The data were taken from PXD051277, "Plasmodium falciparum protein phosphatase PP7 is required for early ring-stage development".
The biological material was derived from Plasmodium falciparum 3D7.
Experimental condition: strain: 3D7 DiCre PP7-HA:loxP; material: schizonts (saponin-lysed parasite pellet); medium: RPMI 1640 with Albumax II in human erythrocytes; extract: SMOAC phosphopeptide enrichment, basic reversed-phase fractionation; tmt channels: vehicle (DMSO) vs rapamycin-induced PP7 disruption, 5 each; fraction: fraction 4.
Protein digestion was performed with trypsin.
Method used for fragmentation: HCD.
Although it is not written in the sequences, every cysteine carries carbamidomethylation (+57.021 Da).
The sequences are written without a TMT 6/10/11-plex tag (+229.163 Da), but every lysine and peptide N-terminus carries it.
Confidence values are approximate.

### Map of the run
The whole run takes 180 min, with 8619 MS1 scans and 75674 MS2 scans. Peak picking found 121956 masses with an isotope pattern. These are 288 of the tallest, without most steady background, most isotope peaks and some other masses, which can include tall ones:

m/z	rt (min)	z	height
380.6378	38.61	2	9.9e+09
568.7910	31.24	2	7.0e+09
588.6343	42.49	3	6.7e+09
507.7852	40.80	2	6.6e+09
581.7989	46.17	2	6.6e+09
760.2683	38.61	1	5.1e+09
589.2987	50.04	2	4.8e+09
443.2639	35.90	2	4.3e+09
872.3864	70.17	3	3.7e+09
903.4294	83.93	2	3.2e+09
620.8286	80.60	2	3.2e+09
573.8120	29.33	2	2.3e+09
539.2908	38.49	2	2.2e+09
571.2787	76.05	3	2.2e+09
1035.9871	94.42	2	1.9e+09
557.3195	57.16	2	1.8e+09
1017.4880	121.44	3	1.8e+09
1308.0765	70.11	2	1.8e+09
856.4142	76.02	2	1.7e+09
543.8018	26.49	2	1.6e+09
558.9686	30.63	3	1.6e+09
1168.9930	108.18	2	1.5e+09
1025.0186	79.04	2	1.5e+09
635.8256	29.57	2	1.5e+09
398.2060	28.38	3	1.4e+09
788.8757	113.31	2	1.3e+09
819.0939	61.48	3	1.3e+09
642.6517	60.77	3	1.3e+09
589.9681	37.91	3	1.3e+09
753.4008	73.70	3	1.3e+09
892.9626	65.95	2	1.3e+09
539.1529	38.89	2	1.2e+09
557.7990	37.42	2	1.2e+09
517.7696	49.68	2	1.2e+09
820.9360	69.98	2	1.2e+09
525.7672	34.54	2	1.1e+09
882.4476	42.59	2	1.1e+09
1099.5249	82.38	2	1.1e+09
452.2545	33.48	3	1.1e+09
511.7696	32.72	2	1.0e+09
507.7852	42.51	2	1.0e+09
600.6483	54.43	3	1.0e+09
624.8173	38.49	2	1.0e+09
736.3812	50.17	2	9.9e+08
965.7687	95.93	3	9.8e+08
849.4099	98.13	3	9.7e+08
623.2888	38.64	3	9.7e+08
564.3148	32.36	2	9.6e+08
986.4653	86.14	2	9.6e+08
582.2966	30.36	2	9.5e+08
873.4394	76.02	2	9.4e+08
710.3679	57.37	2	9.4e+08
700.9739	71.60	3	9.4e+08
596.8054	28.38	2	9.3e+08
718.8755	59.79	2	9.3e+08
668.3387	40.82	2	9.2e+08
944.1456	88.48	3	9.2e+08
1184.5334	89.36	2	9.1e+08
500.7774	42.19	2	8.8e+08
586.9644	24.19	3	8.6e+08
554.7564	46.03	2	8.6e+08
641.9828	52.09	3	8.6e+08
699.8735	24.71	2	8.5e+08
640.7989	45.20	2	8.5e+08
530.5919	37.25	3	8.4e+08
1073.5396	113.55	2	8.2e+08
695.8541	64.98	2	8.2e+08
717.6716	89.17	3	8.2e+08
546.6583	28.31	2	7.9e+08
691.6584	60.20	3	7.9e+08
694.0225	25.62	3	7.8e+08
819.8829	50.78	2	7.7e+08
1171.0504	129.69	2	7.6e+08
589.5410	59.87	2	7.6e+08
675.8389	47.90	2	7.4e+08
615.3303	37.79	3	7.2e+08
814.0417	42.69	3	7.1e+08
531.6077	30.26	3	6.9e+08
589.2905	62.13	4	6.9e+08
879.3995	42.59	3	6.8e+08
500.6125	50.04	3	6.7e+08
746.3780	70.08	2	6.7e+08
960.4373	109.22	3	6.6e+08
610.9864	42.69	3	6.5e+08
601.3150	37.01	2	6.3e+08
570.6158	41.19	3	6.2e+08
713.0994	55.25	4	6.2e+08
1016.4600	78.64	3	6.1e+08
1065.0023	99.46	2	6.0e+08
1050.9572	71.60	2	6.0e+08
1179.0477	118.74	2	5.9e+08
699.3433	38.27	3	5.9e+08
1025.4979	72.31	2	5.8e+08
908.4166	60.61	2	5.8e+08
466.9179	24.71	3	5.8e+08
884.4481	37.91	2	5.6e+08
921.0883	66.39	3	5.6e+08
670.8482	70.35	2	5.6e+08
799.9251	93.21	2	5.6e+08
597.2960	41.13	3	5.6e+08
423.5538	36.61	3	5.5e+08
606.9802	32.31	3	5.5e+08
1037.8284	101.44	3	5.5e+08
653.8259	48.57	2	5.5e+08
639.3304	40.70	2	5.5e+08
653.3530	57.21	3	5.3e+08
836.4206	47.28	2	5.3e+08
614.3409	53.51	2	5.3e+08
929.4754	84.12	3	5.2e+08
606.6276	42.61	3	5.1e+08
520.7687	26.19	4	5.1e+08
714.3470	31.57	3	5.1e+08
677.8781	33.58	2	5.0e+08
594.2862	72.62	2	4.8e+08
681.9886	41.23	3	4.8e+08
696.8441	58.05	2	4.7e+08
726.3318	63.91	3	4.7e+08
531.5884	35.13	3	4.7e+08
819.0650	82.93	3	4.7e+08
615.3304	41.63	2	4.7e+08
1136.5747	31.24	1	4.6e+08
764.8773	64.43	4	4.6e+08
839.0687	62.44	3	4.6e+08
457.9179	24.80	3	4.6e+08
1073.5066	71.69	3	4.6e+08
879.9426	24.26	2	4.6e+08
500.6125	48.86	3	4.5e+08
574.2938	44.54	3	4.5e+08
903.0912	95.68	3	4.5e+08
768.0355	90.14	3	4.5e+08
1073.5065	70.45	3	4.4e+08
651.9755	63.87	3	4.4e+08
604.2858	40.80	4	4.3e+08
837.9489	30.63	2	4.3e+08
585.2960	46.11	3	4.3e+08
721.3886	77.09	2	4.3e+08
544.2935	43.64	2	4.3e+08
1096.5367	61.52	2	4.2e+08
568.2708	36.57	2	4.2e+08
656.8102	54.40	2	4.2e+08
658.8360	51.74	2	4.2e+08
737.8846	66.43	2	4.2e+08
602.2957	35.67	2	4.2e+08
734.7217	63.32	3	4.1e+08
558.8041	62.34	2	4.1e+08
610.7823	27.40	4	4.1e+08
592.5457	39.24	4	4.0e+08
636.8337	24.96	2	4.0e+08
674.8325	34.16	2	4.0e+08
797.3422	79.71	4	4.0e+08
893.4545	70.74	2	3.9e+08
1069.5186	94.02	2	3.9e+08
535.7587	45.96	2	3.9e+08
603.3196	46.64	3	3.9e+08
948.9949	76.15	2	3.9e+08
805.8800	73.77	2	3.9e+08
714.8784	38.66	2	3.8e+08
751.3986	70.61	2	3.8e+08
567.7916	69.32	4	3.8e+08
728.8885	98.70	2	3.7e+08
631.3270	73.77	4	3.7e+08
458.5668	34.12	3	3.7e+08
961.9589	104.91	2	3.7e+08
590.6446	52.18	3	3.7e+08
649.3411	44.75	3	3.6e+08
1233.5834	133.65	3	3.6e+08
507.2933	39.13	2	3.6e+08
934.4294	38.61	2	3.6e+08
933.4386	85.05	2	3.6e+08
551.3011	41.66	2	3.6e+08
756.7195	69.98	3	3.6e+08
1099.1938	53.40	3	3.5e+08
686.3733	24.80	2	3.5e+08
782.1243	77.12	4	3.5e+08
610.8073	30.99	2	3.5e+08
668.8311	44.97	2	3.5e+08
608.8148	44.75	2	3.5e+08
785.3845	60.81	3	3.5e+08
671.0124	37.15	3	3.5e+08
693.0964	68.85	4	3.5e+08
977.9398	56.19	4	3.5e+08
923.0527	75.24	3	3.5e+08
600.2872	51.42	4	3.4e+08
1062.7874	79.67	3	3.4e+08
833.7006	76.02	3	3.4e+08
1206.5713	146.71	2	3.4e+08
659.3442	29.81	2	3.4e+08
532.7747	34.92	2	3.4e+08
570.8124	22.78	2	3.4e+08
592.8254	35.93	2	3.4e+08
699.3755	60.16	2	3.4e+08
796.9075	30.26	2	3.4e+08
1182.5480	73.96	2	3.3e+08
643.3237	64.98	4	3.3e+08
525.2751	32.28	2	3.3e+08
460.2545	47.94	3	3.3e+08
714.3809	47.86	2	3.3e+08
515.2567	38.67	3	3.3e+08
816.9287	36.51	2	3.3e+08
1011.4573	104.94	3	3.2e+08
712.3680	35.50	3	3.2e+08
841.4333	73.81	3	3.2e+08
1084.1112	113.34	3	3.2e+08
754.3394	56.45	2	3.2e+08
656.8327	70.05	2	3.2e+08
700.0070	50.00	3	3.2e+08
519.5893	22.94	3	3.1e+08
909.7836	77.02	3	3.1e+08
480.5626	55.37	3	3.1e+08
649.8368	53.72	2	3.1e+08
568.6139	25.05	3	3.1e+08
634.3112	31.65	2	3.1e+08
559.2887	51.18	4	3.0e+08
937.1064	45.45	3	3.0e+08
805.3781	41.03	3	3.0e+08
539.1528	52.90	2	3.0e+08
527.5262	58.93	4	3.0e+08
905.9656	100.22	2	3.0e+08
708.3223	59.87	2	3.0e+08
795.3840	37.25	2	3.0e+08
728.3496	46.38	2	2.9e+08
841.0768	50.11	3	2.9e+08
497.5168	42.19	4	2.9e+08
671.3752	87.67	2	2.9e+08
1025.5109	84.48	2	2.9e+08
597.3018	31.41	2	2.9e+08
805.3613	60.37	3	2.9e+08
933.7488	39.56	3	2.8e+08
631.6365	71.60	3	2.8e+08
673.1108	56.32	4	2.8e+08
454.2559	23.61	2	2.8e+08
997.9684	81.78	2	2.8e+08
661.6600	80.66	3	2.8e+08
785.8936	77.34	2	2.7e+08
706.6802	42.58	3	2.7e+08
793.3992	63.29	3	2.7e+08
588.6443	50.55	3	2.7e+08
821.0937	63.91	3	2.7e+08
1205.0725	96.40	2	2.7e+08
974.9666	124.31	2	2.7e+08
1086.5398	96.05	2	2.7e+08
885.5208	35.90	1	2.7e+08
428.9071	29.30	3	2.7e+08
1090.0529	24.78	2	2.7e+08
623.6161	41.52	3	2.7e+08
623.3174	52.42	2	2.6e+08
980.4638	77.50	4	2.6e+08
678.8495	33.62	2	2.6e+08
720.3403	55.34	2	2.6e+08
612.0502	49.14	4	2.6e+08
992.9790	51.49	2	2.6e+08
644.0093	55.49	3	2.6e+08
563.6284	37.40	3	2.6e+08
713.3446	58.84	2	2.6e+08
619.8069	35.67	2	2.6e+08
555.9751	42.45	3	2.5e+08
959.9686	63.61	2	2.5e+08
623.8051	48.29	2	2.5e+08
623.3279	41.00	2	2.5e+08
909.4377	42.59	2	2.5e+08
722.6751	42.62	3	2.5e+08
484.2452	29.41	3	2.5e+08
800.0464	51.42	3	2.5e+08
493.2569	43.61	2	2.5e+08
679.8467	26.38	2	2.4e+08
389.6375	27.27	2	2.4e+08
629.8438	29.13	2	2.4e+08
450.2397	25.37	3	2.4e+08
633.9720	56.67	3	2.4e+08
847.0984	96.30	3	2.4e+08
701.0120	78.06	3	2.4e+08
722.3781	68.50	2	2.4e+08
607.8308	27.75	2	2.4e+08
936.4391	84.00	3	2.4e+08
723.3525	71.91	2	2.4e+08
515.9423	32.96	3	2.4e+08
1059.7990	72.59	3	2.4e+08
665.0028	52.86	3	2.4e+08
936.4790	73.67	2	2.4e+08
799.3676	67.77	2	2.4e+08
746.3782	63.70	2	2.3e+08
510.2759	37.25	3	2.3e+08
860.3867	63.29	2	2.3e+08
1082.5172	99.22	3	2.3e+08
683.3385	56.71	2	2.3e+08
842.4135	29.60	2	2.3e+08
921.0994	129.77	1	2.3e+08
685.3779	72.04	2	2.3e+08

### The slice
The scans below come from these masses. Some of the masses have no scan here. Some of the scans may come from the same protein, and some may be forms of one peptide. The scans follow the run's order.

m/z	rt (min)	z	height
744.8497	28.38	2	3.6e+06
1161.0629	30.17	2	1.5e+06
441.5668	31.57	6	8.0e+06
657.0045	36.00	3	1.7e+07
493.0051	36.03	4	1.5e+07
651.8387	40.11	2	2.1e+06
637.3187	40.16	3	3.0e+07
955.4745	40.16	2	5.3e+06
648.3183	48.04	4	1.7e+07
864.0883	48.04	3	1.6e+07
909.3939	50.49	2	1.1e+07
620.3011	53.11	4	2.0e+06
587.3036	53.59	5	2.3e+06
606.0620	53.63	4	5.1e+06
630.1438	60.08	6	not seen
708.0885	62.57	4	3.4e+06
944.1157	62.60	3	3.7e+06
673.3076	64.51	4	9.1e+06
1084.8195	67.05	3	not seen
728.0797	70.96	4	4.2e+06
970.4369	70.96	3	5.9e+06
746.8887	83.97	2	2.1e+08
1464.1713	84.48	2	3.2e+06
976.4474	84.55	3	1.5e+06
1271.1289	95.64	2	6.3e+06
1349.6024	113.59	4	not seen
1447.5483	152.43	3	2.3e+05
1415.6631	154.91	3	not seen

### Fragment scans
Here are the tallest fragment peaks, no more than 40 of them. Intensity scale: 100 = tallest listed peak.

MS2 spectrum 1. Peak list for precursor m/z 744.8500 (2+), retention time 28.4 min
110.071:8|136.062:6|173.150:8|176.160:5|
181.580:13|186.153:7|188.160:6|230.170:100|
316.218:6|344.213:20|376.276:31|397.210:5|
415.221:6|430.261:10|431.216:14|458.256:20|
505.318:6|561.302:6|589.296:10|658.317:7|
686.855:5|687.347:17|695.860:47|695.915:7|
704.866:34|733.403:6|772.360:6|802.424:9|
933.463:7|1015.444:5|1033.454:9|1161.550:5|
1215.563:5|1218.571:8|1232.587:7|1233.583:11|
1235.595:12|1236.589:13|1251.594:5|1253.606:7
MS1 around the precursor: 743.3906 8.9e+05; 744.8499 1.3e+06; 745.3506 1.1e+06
Top candidate: NNMS(+79.97)NNEK
ID confidence: 0.99
Assigned peaks: tag ion = 230.170; a1+ = 316.218; b1+ = 344.213; y1+ = 376.276; a2+ = 430.261; b2+ = 458.256; y2+ = 505.318; a3+ = 561.302; b3+ = 589.296; b4-H3PO4+ = 658.317; p-H3PO4++ = 695.860; y4+ = 733.403; b5-H3PO4+ = 772.360; y5-H3PO4+ = 802.424; y6-H3PO4+ = 933.463; b7-H3PO4+ = 1015.444

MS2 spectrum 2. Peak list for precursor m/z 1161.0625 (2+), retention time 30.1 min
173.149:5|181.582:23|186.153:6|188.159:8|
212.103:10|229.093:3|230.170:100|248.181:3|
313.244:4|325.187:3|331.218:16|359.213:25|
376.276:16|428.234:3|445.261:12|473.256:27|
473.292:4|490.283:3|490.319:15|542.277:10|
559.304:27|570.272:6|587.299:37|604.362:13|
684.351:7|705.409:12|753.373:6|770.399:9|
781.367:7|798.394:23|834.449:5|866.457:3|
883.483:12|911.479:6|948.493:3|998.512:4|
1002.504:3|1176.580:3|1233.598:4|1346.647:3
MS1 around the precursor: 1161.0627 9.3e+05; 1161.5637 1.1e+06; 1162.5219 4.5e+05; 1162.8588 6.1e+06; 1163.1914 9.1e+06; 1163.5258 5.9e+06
Top candidate: ENNPNISM(+15.99)NNNETNNK
ID confidence: 0.99
Assigned peaks: int NP = 212.103; int NN = 229.093; tag ion = 230.170; int PNI = 325.187; a1+ = 331.218; b1+ = 359.213; y1+ = 376.276; a2+ = 445.261; b2+ = 473.256; y2-NH3+ = 473.292; y2+ = 490.319; a3+ = 559.304; b3-NH3+ = 570.272; b3+ = 587.299; y3+ = 604.362; b4+ = 684.351; y4+ = 705.409; a5+ = 770.399; b5-NH3+ = 781.367; b5+ = 798.394; y5+ = 834.449; a6+ = 883.483; b6+ = 911.479; y6+ = 948.493; b7+ = 998.512; y8+ = 1176.580; y10-CH4SO+ = 1346.647

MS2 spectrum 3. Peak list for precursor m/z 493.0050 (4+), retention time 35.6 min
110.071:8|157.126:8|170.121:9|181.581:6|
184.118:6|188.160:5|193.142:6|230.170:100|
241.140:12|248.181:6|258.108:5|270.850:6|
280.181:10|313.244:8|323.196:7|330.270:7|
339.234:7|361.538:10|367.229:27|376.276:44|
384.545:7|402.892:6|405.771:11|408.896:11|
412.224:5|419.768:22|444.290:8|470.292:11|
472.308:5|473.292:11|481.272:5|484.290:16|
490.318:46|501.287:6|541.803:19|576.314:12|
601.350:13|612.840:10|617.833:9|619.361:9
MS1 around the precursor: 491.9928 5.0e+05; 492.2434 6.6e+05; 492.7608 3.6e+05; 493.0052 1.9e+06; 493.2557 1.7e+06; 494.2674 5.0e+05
Top candidate: HNKEDS(+79.97)TENK
ID confidence: 0.95
Assigned peaks: immonium H = 110.071; b1++ = 184.118; tag ion = 230.170; b2++ = 241.140; b3+++ = 280.181; b4+++ = 323.196; a1+ = 339.234; b5+++ = 361.538; b1+ = 367.229; y1+ = 376.276; b3++ = 419.768; y2-H2O+ = 472.308; y2-NH3+ = 473.292; b2+ = 481.272; b4++ = 484.290; y2+ = 490.318; b5++ = 541.803; b6-H3PO4++ = 576.314; y3-H2O+ = 601.350; y3+ = 619.361

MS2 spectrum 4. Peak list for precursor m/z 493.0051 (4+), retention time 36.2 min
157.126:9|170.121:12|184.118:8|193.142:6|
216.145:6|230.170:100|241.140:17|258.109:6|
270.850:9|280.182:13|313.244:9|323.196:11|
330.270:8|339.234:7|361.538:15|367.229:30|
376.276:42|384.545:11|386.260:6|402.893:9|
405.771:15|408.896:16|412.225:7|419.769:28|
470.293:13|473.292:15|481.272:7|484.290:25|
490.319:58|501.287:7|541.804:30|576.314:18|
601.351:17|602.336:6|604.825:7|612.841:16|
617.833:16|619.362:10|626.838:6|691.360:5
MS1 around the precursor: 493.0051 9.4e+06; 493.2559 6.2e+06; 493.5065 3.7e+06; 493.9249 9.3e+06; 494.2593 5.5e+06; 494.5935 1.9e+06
The same precursor as scan 3. The peaks in common include scan 3's b3+++, b4++, b4+++, b5++, b5+++, y1+, y2+ and y3+.
Top candidate: HNKEDS(+79.97)TENK
ID confidence: 0.95
Assigned peaks: b1++ = 184.118; tag ion = 230.170; b2++ = 241.140; b3+++ = 280.182; b4+++ = 323.196; a1+ = 339.234; b5+++ = 361.538; b1+ = 367.229; y1+ = 376.276; b3++ = 419.769; y2-NH3+ = 473.292; b2+ = 481.272; b4++ = 484.290; y2+ = 490.319; b5++ = 541.804; b6-H3PO4++ = 576.314; y3-H2O+ = 601.351; y3-NH3+ = 602.336; y3+ = 619.362; b7-H3PO4++ = 626.838; b8-H3PO4++ = 691.360

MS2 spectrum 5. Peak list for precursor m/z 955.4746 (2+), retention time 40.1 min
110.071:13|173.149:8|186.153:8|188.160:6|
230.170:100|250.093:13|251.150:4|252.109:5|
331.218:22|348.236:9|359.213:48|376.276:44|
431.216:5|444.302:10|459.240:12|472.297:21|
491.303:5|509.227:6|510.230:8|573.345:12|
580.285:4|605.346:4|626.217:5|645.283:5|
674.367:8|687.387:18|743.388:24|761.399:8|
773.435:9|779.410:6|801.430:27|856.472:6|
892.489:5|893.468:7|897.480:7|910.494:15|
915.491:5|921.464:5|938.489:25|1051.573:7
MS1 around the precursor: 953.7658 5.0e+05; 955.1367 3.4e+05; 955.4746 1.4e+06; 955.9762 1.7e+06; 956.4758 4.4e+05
Top candidate: EITNNHLSS(+79.97)NDK
ID confidence: 0.85
Next best: EITNNHLS(+79.97)SNDK (0.15)
Assigned peaks for the leading candidate: immonium H = 110.071; tag ion = 230.170; int HL = 251.150; int NH = 252.109; a1+ = 331.218; b1+ = 359.213; y1+ = 376.276; a2+ = 444.302; b2+ = 472.297; y2+ = 491.303; b3+ = 573.345; y3+ = 605.346; y4-H3PO4+ = 674.367; b4+ = 687.387; y5-H3PO4+ = 761.399; a5+ = 773.435; b5+ = 801.430; a6+ = 910.494; b6-NH3+ = 921.464; b6+ = 938.489; b7+ = 1051.573

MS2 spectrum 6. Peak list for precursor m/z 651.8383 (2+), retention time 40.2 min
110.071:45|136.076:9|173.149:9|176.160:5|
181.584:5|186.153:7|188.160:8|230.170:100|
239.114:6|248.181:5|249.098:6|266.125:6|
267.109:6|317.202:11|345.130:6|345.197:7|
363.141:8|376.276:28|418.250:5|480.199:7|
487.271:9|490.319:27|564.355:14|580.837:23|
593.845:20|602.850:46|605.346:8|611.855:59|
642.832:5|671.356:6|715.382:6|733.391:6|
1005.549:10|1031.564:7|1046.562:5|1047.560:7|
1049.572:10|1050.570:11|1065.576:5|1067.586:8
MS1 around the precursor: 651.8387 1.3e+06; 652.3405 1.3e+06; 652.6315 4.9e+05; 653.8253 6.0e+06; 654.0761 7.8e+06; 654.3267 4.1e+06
Top candidate: STS(+79.97)LDNK
ID confidence: 0.85
Next best: something else (0.15)
Assigned peaks: tag ion = 230.170; b1+ = 317.202; y1+ = 376.276; b2+ = 418.250; b3-H3PO4+ = 487.271; y2+ = 490.319; p-H3PO4++ = 602.850; y3+ = 605.346; p-H2O++ = 642.832; b5-H3PO4+ = 715.382

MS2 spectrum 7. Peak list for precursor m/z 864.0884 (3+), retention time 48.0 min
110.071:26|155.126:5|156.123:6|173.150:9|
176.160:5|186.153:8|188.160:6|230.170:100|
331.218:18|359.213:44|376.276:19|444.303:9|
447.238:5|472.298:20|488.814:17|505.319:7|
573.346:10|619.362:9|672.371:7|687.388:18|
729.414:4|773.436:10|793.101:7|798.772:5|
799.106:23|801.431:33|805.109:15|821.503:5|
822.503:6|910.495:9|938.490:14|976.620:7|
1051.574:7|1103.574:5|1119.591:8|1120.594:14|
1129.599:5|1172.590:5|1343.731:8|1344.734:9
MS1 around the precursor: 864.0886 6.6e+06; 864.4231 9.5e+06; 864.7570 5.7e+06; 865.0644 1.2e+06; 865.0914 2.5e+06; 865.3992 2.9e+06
Against scan 5, the neutral mass is about 680.31 Da heavier. Shared peaks include scan 5's b1+, b2+, b3+, b4+, b5+, b6+, b7+ and y1+.
Top candidate: EITNNHLS(+79.97)S(+79.97)NDKNEK
ID confidence: 0.99
Assigned peaks: immonium H = 110.071; tag ion = 230.170; a1+ = 331.218; b1+ = 359.213; y1+ = 376.276; a2+ = 444.303; b2+ = 472.298; y4++ = 488.814; y2+ = 505.319; b3+ = 573.346; y3+ = 619.362; b4+ = 687.388; a5+ = 773.436; b5+ = 801.431; a6+ = 910.495; b6+ = 938.490; y4+ = 976.620; b7+ = 1051.574; b8-H3PO4+ = 1120.594

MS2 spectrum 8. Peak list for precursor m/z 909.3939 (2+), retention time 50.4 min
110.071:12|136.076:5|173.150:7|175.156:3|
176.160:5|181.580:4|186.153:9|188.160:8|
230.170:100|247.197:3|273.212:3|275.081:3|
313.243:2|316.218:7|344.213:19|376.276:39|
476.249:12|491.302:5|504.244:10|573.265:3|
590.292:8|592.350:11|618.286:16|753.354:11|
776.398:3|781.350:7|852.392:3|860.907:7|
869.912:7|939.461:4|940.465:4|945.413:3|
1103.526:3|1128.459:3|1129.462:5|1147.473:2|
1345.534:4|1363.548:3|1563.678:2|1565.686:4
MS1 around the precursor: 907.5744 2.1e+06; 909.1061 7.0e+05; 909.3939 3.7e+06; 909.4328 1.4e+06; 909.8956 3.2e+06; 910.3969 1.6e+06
Top candidate: NCNYYS(+79.97)DTDK
ID confidence: 0.98
Assigned peaks: immonium Y = 136.076; tag ion = 230.170; int CN = 275.081; a1+ = 316.218; b1+ = 344.213; y1+ = 376.276; a2+ = 476.249; y2+ = 491.302; b2+ = 504.244; a3+ = 590.292; y3+ = 592.350; b3+ = 618.286; a4+ = 753.354; y5-H3PO4+ = 776.398; b4+ = 781.350; y6-H3PO4+ = 939.461; y6-H3PO4+ isotope = 940.465; b7-H3PO4+ = 1128.459

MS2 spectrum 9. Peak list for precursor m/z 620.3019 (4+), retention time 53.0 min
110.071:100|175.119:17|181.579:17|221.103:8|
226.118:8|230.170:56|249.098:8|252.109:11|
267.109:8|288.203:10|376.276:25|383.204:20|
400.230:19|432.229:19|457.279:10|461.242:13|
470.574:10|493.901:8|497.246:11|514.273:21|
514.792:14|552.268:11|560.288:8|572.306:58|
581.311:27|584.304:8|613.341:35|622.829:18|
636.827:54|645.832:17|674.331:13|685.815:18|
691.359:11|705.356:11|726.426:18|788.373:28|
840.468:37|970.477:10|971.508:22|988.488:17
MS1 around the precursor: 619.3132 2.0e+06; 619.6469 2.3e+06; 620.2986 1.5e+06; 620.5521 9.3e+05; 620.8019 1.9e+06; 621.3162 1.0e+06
Top candidate: KNET(+79.97)DDEHMNIVNPQR
ID confidence: 0.99
Assigned peaks: immonium H = 110.071; y1+ = 175.119; int PQ = 226.118; tag ion = 230.170; int EH-H2O = 249.098; int EH = 267.109; y3-NH3+ = 383.204; y3+ = 400.230; b4-H3PO4++ = 457.279; y4-NH3+ = 497.246; y4+ = 514.273; b5-H3PO4++ = 514.792; b6-H3PO4++ = 572.306; y5+ = 613.341; b7-H3PO4++ = 636.827; b7++ = 685.815; b8-H3PO4++ = 705.356; y6+ = 726.426; y7+ = 840.468; y8+ = 971.508

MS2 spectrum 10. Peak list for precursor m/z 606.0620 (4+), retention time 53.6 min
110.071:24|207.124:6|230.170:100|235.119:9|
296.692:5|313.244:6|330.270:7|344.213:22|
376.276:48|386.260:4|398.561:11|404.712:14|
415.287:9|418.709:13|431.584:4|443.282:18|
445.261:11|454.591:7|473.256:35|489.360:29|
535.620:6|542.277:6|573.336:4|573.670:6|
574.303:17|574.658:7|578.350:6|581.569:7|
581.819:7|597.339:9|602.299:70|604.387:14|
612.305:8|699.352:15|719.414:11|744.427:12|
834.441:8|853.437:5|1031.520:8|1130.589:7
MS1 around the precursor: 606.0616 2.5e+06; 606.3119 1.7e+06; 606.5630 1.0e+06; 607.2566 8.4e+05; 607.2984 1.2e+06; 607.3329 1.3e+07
Top candidate: NEEPHKVS(+79.97)QDDDLK
ID confidence: 0.99
Assigned peaks: immonium H = 110.071; int PH-CO = 207.124; tag ion = 230.170; int PH = 235.119; b1+ = 344.213; y1+ = 376.276; b6+++ = 398.561; b5++ = 418.709; b7+++ = 431.584; a2+ = 445.261; b2+ = 473.256; y2+ = 489.360; a3+ = 574.303; p-H3PO4++++ = 581.569; p-H3PO4++++ isotope = 581.819; b6++ = 597.339; b3+ = 602.299; y3+ = 604.387; b4+ = 699.352; y4+ = 719.414; y9-H3PO4++ = 744.427; y5+ = 834.441; y10-NH3++ = 853.437; y7-H3PO4+ = 1031.520; y8-H3PO4+ = 1130.589

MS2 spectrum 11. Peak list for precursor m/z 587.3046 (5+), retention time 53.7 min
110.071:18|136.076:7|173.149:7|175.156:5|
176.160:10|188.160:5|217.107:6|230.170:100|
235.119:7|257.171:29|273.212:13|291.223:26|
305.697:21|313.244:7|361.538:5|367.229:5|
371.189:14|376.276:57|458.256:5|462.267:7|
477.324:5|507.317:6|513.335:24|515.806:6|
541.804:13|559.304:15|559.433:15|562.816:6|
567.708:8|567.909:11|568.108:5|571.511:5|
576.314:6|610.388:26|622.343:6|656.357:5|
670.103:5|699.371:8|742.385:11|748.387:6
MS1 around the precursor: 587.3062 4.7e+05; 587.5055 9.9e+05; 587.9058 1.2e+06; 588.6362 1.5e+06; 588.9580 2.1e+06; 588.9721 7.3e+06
Compared with scan 4, the neutral mass is about 963.50 Da heavier. The peaks in common include that scan's b1+, b5++, b5+++ and y1+.
Top candidate: HNKEDS(+79.97)TENKNEEPHK
ID confidence: 0.80
Next best: HNKEDST(+79.97)ENKNEEPHK (0.05)
Assigned peaks for the leading candidate: immonium H = 110.071; tag ion = 230.170; int PH = 235.119; y2++ = 257.171; y3++ = 305.697; b5+++ = 361.538; b1+ = 367.229; y1+ = 376.276; y2+ = 513.335; b5++ = 541.804; p-H3PO4^5 = 567.708; p-H3PO4^5 isotope = 567.909; p-H3PO4^5 2nd isotope = 568.108; b6-H3PO4++ = 576.314; y3+ = 610.388; b9-H3PO4++ = 748.387

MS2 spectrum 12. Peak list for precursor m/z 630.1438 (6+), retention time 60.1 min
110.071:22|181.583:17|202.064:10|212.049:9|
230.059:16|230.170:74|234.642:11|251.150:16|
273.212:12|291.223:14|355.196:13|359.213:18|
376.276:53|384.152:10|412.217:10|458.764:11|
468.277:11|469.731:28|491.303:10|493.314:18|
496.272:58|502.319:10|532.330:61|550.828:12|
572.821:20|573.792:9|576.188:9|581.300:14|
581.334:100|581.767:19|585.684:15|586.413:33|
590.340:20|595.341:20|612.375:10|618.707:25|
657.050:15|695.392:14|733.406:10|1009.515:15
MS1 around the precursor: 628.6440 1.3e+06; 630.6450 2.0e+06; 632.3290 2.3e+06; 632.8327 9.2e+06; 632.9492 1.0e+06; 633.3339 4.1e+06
Top candidate: unidentified

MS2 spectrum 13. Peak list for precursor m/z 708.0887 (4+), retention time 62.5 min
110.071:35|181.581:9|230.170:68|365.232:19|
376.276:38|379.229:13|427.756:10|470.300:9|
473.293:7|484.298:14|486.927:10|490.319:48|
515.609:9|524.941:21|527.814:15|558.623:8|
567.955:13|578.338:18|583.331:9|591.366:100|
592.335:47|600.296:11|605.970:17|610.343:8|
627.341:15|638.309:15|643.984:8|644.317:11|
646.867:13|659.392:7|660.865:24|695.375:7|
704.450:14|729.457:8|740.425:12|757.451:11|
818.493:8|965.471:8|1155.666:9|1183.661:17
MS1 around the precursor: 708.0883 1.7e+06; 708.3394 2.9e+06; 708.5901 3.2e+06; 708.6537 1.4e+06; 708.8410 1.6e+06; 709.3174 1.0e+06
Top candidate: SRNGLPLSEHS(+79.97)S(+79.97)NENNITNK
ID confidence: 0.99
Assigned peaks: immonium H = 110.071; tag ion = 230.170; y1+ = 376.276; b5++ = 379.229; b6++ = 427.756; y2-NH3+ = 473.293; b7++ = 484.298; y2+ = 490.319; b8++ = 527.814; b9-H2O++ = 583.331; y3+ = 591.366; b9++ = 592.335; b4-NH3+ = 627.341; b10++ = 660.865; b11-H3PO4++ = 695.375; y4+ = 704.450; a5+ = 729.457; b5-NH3+ = 740.425; b5+ = 757.451; y5+ = 818.493; a9+ = 1155.666; b9+ = 1183.661

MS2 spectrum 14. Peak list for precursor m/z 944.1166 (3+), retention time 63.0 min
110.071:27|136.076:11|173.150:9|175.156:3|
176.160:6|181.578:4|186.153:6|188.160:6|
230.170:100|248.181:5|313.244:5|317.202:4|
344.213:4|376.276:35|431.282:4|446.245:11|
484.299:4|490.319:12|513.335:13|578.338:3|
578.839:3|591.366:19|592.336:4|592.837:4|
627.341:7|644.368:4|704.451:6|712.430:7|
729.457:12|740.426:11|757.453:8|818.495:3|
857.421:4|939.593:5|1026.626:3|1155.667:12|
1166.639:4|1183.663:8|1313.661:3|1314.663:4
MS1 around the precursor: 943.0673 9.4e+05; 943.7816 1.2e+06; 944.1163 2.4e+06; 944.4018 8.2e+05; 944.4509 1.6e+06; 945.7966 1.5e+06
Top candidate: SRNGLPLSEHS(+79.97)S(+79.97)NENNITNK picked at isotope +1
ID confidence: 0.98
Assigned peaks: immonium H = 110.071; tag ion = 230.170; b1+ = 317.202; y4-NH3++ = 344.213; y1+ = 376.276; b7++ = 484.299; y2+ = 490.319; y3+ = 591.366; b9++ = 592.336; b9++ isotope = 592.837; b4-NH3+ = 627.341; b4+ = 644.368; y4+ = 704.451; a5+ = 729.457; b5-NH3+ = 740.426; b5+ = 757.453; y5+ = 818.495; a9+ = 1155.667; b9-NH3+ = 1166.639; b9+ = 1183.663

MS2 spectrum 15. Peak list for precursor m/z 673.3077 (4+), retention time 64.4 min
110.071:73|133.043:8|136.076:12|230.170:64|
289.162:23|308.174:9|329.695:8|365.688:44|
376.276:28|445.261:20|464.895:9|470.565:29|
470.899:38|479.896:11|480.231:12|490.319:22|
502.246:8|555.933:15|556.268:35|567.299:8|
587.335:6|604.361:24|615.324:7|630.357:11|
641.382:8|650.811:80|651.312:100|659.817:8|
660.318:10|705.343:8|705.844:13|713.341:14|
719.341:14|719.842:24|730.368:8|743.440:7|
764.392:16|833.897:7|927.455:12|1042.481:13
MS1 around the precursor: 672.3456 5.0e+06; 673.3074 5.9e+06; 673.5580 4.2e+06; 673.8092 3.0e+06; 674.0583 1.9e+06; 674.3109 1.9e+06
Top candidate: NRDDICLS(+79.97)DHIDYCNNK
ID confidence: 0.99
Assigned peaks: immonium H = 110.071; immonium C(cam) = 133.043; immonium Y = 136.076; tag ion = 230.170; b3++ = 308.174; b4++ = 365.688; y1+ = 376.276; y2+ = 490.319; b6++ = 502.246; y3+ = 604.361; b9-H3PO4++ = 650.811; b9-H3PO4++ isotope = 651.312; b4-NH3+ = 713.341; b10-H3PO4++ = 719.341; b10-H3PO4++ isotope = 719.842; b4+ = 730.368; y4+ = 764.392; y5+ = 927.455; y6+ = 1042.481

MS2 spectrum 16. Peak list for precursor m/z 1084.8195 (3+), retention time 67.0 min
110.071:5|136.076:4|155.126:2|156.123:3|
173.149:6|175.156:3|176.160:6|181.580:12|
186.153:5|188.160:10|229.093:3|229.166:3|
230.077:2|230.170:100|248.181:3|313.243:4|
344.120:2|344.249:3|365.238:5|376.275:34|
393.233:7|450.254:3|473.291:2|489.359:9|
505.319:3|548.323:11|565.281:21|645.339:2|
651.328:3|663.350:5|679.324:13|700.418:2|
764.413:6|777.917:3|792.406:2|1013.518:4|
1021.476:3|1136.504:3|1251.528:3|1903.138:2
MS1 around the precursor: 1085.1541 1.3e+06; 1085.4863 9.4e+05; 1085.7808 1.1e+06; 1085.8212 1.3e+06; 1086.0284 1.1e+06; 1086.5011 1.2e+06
Top candidate: YGDNINDDDNT(+79.97)NDDDNIKDGDK
ID confidence: 0.99
Assigned peaks: immonium Y = 136.076; tag ion = 230.170; a1+ = 365.238; y1+ = 376.275; b1+ = 393.233; b2+ = 450.254; y2-H2O+ = 473.291; y3+ = 548.323; b3+ = 565.281; y4-H2O+ = 645.339; a4+ = 651.328; y4+ = 663.350; b4+ = 679.324; int DNIK = 700.418; a5+ = 764.413; b5+ = 792.406; b7+ = 1021.476; b8+ = 1136.504; b9+ = 1251.528

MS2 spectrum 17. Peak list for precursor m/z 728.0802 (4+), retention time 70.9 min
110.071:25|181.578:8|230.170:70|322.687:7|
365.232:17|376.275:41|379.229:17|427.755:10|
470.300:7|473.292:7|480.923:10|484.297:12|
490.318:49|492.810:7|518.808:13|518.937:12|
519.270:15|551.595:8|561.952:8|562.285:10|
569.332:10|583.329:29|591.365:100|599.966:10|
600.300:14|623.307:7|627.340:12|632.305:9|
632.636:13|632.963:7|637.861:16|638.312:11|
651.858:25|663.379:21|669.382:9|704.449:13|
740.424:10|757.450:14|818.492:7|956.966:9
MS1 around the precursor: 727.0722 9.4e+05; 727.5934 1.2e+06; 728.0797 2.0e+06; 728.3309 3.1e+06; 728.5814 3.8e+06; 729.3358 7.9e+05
Against scan 13, the neutral mass is about 79.97 Da heavier. Shared peaks include scan 13's b5++, b6++, b7++, y1+, y2+, y3+, y4+ and y5+.
Top candidate: SRNGLPLS(+79.97)EHS(+79.97)S(+79.97)NENNITNK
ID confidence: 0.98
Assigned peaks: immonium H = 110.071; tag ion = 230.170; b4++ = 322.687; y1+ = 376.275; b5++ = 379.229; b6++ = 427.755; y2-NH3+ = 473.292; b7++ = 484.297; y2+ = 490.318; b8-H3PO4++ = 518.808; b3-H2O+ = 569.332; b9-H3PO4++ = 583.329; y3+ = 591.365; b9-H2O++ = 623.307; b4-NH3+ = 627.340; b10-H3PO4++ = 651.858; y4+ = 704.449; b5-NH3+ = 740.424; b5+ = 757.450; y5+ = 818.492

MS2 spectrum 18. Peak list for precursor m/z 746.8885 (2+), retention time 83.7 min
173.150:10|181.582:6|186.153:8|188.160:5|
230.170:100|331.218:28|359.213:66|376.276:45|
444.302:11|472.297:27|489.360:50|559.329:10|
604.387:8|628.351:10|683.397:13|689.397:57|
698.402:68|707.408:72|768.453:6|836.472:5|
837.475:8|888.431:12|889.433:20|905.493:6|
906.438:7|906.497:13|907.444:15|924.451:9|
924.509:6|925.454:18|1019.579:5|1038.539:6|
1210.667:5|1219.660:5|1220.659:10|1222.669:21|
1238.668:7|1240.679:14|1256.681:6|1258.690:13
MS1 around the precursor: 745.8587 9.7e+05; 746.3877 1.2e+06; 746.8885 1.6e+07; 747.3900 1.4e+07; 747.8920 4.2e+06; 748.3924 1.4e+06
Top candidate: ELSS(+79.97)YDIK
ID confidence: 0.98
Assigned peaks: tag ion = 230.170; a1+ = 331.218; b1+ = 359.213; y1+ = 376.276; a2+ = 444.302; b2+ = 472.297; y2+ = 489.360; b3+ = 559.329; y3+ = 604.387; b4-H3PO4+ = 628.351; y5-H3PO4+ = 836.472; b6-H3PO4+ = 906.438

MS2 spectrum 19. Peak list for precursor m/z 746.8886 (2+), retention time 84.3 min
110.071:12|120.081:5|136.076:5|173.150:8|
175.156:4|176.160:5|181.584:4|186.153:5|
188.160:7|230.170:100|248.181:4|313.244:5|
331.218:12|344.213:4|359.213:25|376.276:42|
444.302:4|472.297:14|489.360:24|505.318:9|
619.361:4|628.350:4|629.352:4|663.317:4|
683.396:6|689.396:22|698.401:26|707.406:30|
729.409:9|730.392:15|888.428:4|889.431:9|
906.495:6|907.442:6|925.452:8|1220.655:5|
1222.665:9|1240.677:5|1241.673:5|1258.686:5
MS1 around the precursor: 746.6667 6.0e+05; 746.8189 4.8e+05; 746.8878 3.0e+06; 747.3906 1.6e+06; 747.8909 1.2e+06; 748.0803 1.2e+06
Top candidate: ELS(+79.97)SYDIK
ID confidence: 0.40
Next best: ELSS(+79.97)YDIK (0.35); ELSSY(+79.97)DIK (0.25)
Assigned peaks for the leading candidate: immonium Y = 136.076; tag ion = 230.170; a1+ = 331.218; b1+ = 359.213; y1+ = 376.276; a2+ = 444.302; b2+ = 472.297; y2+ = 489.360; b4-H3PO4+ = 628.350

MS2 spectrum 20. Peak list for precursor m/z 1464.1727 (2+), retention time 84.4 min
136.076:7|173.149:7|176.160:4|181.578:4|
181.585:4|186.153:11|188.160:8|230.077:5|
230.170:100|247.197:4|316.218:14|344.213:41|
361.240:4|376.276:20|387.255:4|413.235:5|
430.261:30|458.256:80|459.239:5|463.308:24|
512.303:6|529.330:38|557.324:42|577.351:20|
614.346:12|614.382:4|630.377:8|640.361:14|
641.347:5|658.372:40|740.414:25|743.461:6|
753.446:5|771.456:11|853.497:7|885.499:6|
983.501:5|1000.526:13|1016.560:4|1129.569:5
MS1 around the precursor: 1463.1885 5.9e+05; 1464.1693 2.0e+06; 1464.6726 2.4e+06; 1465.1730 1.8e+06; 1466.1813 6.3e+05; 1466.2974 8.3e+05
Top candidate: NNVTINDEQNDS(+79.97)EEYIYNSK
ID confidence: 0.95
Assigned peaks: immonium Y = 136.076; int ND = 230.077; tag ion = 230.170; a1+ = 316.218; b1+ = 344.213; y1+ = 376.276; a2+ = 430.261; b2+ = 458.256; y2+ = 463.308; a3+ = 529.330; b3+ = 557.324; y3+ = 577.351; a4+ = 630.377; b4-H2O+ = 640.361; b4-NH3+ = 641.347; b4+ = 658.372; y4+ = 740.414; a5+ = 743.461; b5-H2O+ = 753.446; b5+ = 771.456; y5+ = 853.497; b6+ = 885.499; b7-NH3+ = 983.501; b7+ = 1000.526; y6+ = 1016.560; b8+ = 1129.569

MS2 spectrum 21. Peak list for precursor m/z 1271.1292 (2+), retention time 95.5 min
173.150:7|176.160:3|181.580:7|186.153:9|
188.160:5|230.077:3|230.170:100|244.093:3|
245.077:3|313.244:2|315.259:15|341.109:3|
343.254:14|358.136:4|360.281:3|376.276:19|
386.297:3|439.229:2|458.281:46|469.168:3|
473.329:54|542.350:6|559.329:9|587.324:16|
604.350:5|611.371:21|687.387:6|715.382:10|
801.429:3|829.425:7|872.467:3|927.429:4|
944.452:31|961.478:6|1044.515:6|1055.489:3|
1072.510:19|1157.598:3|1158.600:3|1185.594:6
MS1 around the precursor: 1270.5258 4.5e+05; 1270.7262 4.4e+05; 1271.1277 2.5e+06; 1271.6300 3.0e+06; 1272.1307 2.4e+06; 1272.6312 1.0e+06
Top candidate: IDEQNDQIISDNLSSS(+79.97)PK
ID confidence: 0.90
Assigned peaks: int ND = 230.077; tag ion = 230.170; int DQ = 244.093; int DE = 245.077; a1+ = 315.259; b1+ = 343.254; int QND = 358.136; y1+ = 376.276; b2+ = 458.281; y2+ = 473.329; y3-H3PO4+ = 542.350; a3+ = 559.329; b3+ = 587.324; a4+ = 687.387; b4+ = 715.382; a5+ = 801.429; b5+ = 829.425; b6-NH3+ = 927.429; b6+ = 944.452; a7+ = 1044.515; b7-NH3+ = 1055.489; b7+ = 1072.510; a8+ = 1157.598; a8+ isotope = 1158.600; b8+ = 1185.594

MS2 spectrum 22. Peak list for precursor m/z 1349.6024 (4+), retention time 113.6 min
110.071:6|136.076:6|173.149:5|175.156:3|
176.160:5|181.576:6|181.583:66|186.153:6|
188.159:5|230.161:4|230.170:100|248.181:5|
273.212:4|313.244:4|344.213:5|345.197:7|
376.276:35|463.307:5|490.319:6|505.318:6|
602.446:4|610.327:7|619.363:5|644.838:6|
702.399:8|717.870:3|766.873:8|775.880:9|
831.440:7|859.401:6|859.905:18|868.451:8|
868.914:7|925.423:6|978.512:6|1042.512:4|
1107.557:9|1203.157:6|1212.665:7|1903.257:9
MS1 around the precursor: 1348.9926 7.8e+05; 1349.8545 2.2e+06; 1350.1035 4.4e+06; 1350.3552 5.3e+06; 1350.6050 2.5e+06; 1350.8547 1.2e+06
Top candidate: no peptide assigned

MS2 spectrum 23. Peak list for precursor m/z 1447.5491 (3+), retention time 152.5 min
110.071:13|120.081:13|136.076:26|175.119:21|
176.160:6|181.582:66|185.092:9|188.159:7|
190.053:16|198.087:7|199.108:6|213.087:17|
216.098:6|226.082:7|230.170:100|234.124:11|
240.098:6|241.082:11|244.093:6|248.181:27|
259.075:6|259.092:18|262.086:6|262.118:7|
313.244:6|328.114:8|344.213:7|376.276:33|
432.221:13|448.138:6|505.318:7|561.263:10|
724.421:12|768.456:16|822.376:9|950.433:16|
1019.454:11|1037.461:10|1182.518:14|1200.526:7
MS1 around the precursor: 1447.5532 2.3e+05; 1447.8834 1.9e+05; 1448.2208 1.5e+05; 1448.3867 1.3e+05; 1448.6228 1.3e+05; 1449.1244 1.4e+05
Top candidate: unidentified

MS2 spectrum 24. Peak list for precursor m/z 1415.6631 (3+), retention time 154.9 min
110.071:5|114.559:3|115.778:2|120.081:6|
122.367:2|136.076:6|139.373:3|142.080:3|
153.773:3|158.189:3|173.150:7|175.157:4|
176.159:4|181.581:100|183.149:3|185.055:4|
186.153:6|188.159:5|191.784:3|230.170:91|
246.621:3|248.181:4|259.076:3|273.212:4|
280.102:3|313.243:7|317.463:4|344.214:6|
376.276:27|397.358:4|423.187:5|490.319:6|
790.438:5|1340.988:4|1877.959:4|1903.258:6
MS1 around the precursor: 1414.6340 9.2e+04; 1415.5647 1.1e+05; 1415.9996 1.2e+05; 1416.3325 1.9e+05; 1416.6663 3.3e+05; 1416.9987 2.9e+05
Top candidate: unassigned

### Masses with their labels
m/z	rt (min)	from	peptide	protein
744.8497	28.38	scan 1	NNMS(+79.97)NNEK	Regulator of chromosome condensation-PP1-interacting protein (Q8I2V4)
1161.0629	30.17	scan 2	ENNPNISM(+15.99)NNNETNNK	Regulator of chromosome condensation-PP1-interacting protein (Q8I2V4)
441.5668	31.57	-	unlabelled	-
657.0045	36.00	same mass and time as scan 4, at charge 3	HNKEDS(+79.97)TENK	Zinc finger protein, putative (Q8IJV1)
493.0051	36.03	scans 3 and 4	HNKEDS(+79.97)TENK	Zinc finger protein, putative (Q8IJV1)
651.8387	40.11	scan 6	STS(+79.97)LDNK	Regulator of chromosome condensation-PP1-interacting protein (Q8I2V4)
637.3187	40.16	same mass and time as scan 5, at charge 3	EITNNHLSS(+79.97)NDK (site uncertain)	Regulator of chromosome condensation-PP1-interacting protein (Q8I2V4)
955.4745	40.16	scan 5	EITNNHLSS(+79.97)NDK (site uncertain)	Regulator of chromosome condensation-PP1-interacting protein (Q8I2V4)
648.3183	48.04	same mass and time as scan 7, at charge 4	EITNNHLS(+79.97)S(+79.97)NDKNEK	Regulator of chromosome condensation-PP1-interacting protein (Q8I2V4)
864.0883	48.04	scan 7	EITNNHLS(+79.97)S(+79.97)NDKNEK	Regulator of chromosome condensation-PP1-interacting protein (Q8I2V4)
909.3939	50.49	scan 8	NCNYYS(+79.97)DTDK	Regulator of chromosome condensation-PP1-interacting protein (Q8I2V4)
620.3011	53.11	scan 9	KNET(+79.97)DDEHMNIVNPQR	Regulator of chromosome condensation-PP1-interacting protein (Q8I2V4)
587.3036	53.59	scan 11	HNKEDS(+79.97)TENKNEEPHK (site uncertain)	Zinc finger protein, putative (Q8IJV1)
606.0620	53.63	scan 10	NEEPHKVS(+79.97)QDDDLK	Zinc finger protein, putative (Q8IJV1)
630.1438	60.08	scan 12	unlabelled	-
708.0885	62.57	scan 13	SRNGLPLSEHS(+79.97)S(+79.97)NENNITNK	Regulator of chromosome condensation-PP1-interacting protein (Q8I2V4)
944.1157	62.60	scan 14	SRNGLPLSEHS(+79.97)S(+79.97)NENNITNK picked at isotope +1	Regulator of chromosome condensation-PP1-interacting protein (Q8I2V4)
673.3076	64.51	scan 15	NRDDICLS(+79.97)DHIDYCNNK	Regulator of chromosome condensation-PP1-interacting protein (Q8I2V4)
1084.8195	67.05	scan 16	YGDNINDDDNT(+79.97)NDDDNIKDGDK	Regulator of chromosome condensation-PP1-interacting protein (Q8I2V4)
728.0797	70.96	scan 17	SRNGLPLS(+79.97)EHS(+79.97)S(+79.97)NENNITNK	Regulator of chromosome condensation-PP1-interacting protein (Q8I2V4)
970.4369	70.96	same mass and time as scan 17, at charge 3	SRNGLPLS(+79.97)EHS(+79.97)S(+79.97)NENNITNK	Regulator of chromosome condensation-PP1-interacting protein (Q8I2V4)
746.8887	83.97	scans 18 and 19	ELSS(+79.97)YDIK	Regulator of chromosome condensation-PP1-interacting protein (Q8I2V4)
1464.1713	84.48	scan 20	NNVTINDEQNDS(+79.97)EEYIYNSK	Regulator of chromosome condensation-PP1-interacting protein (Q8I2V4)
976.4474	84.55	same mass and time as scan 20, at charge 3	NNVTINDEQNDS(+79.97)EEYIYNSK	Regulator of chromosome condensation-PP1-interacting protein (Q8I2V4)
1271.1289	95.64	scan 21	IDEQNDQIISDNLSSS(+79.97)PK	Regulator of chromosome condensation-PP1-interacting protein (Q8I2V4)
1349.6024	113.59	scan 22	unlabelled	-
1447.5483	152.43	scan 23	unlabelled	-
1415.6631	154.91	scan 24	unlabelled	-

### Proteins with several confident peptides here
- Scans 1, 2, 5, 6, 7, 8, 9, 13, 14, 15, 16, 17, 18, 19, 20 and 21: 13 peptides of Regulator of chromosome condensation-PP1-interacting protein (PF3D7_0919900, Q8I2V4). These scans cover residues 598-619, 719-734, 813-832, 1798-1804, 1832-1849, 2008-2017, 2157-2172, 2708-2727, 3091-3106, 3145-3161 and 3285-3299 of its 3381 residues.
- Scans 3, 4, 10 and 11: 3 peptides of Zinc finger protein, putative (PF3D7_1009400, Q8IJV1). These scans cover residues 322-345 of its 362 residues.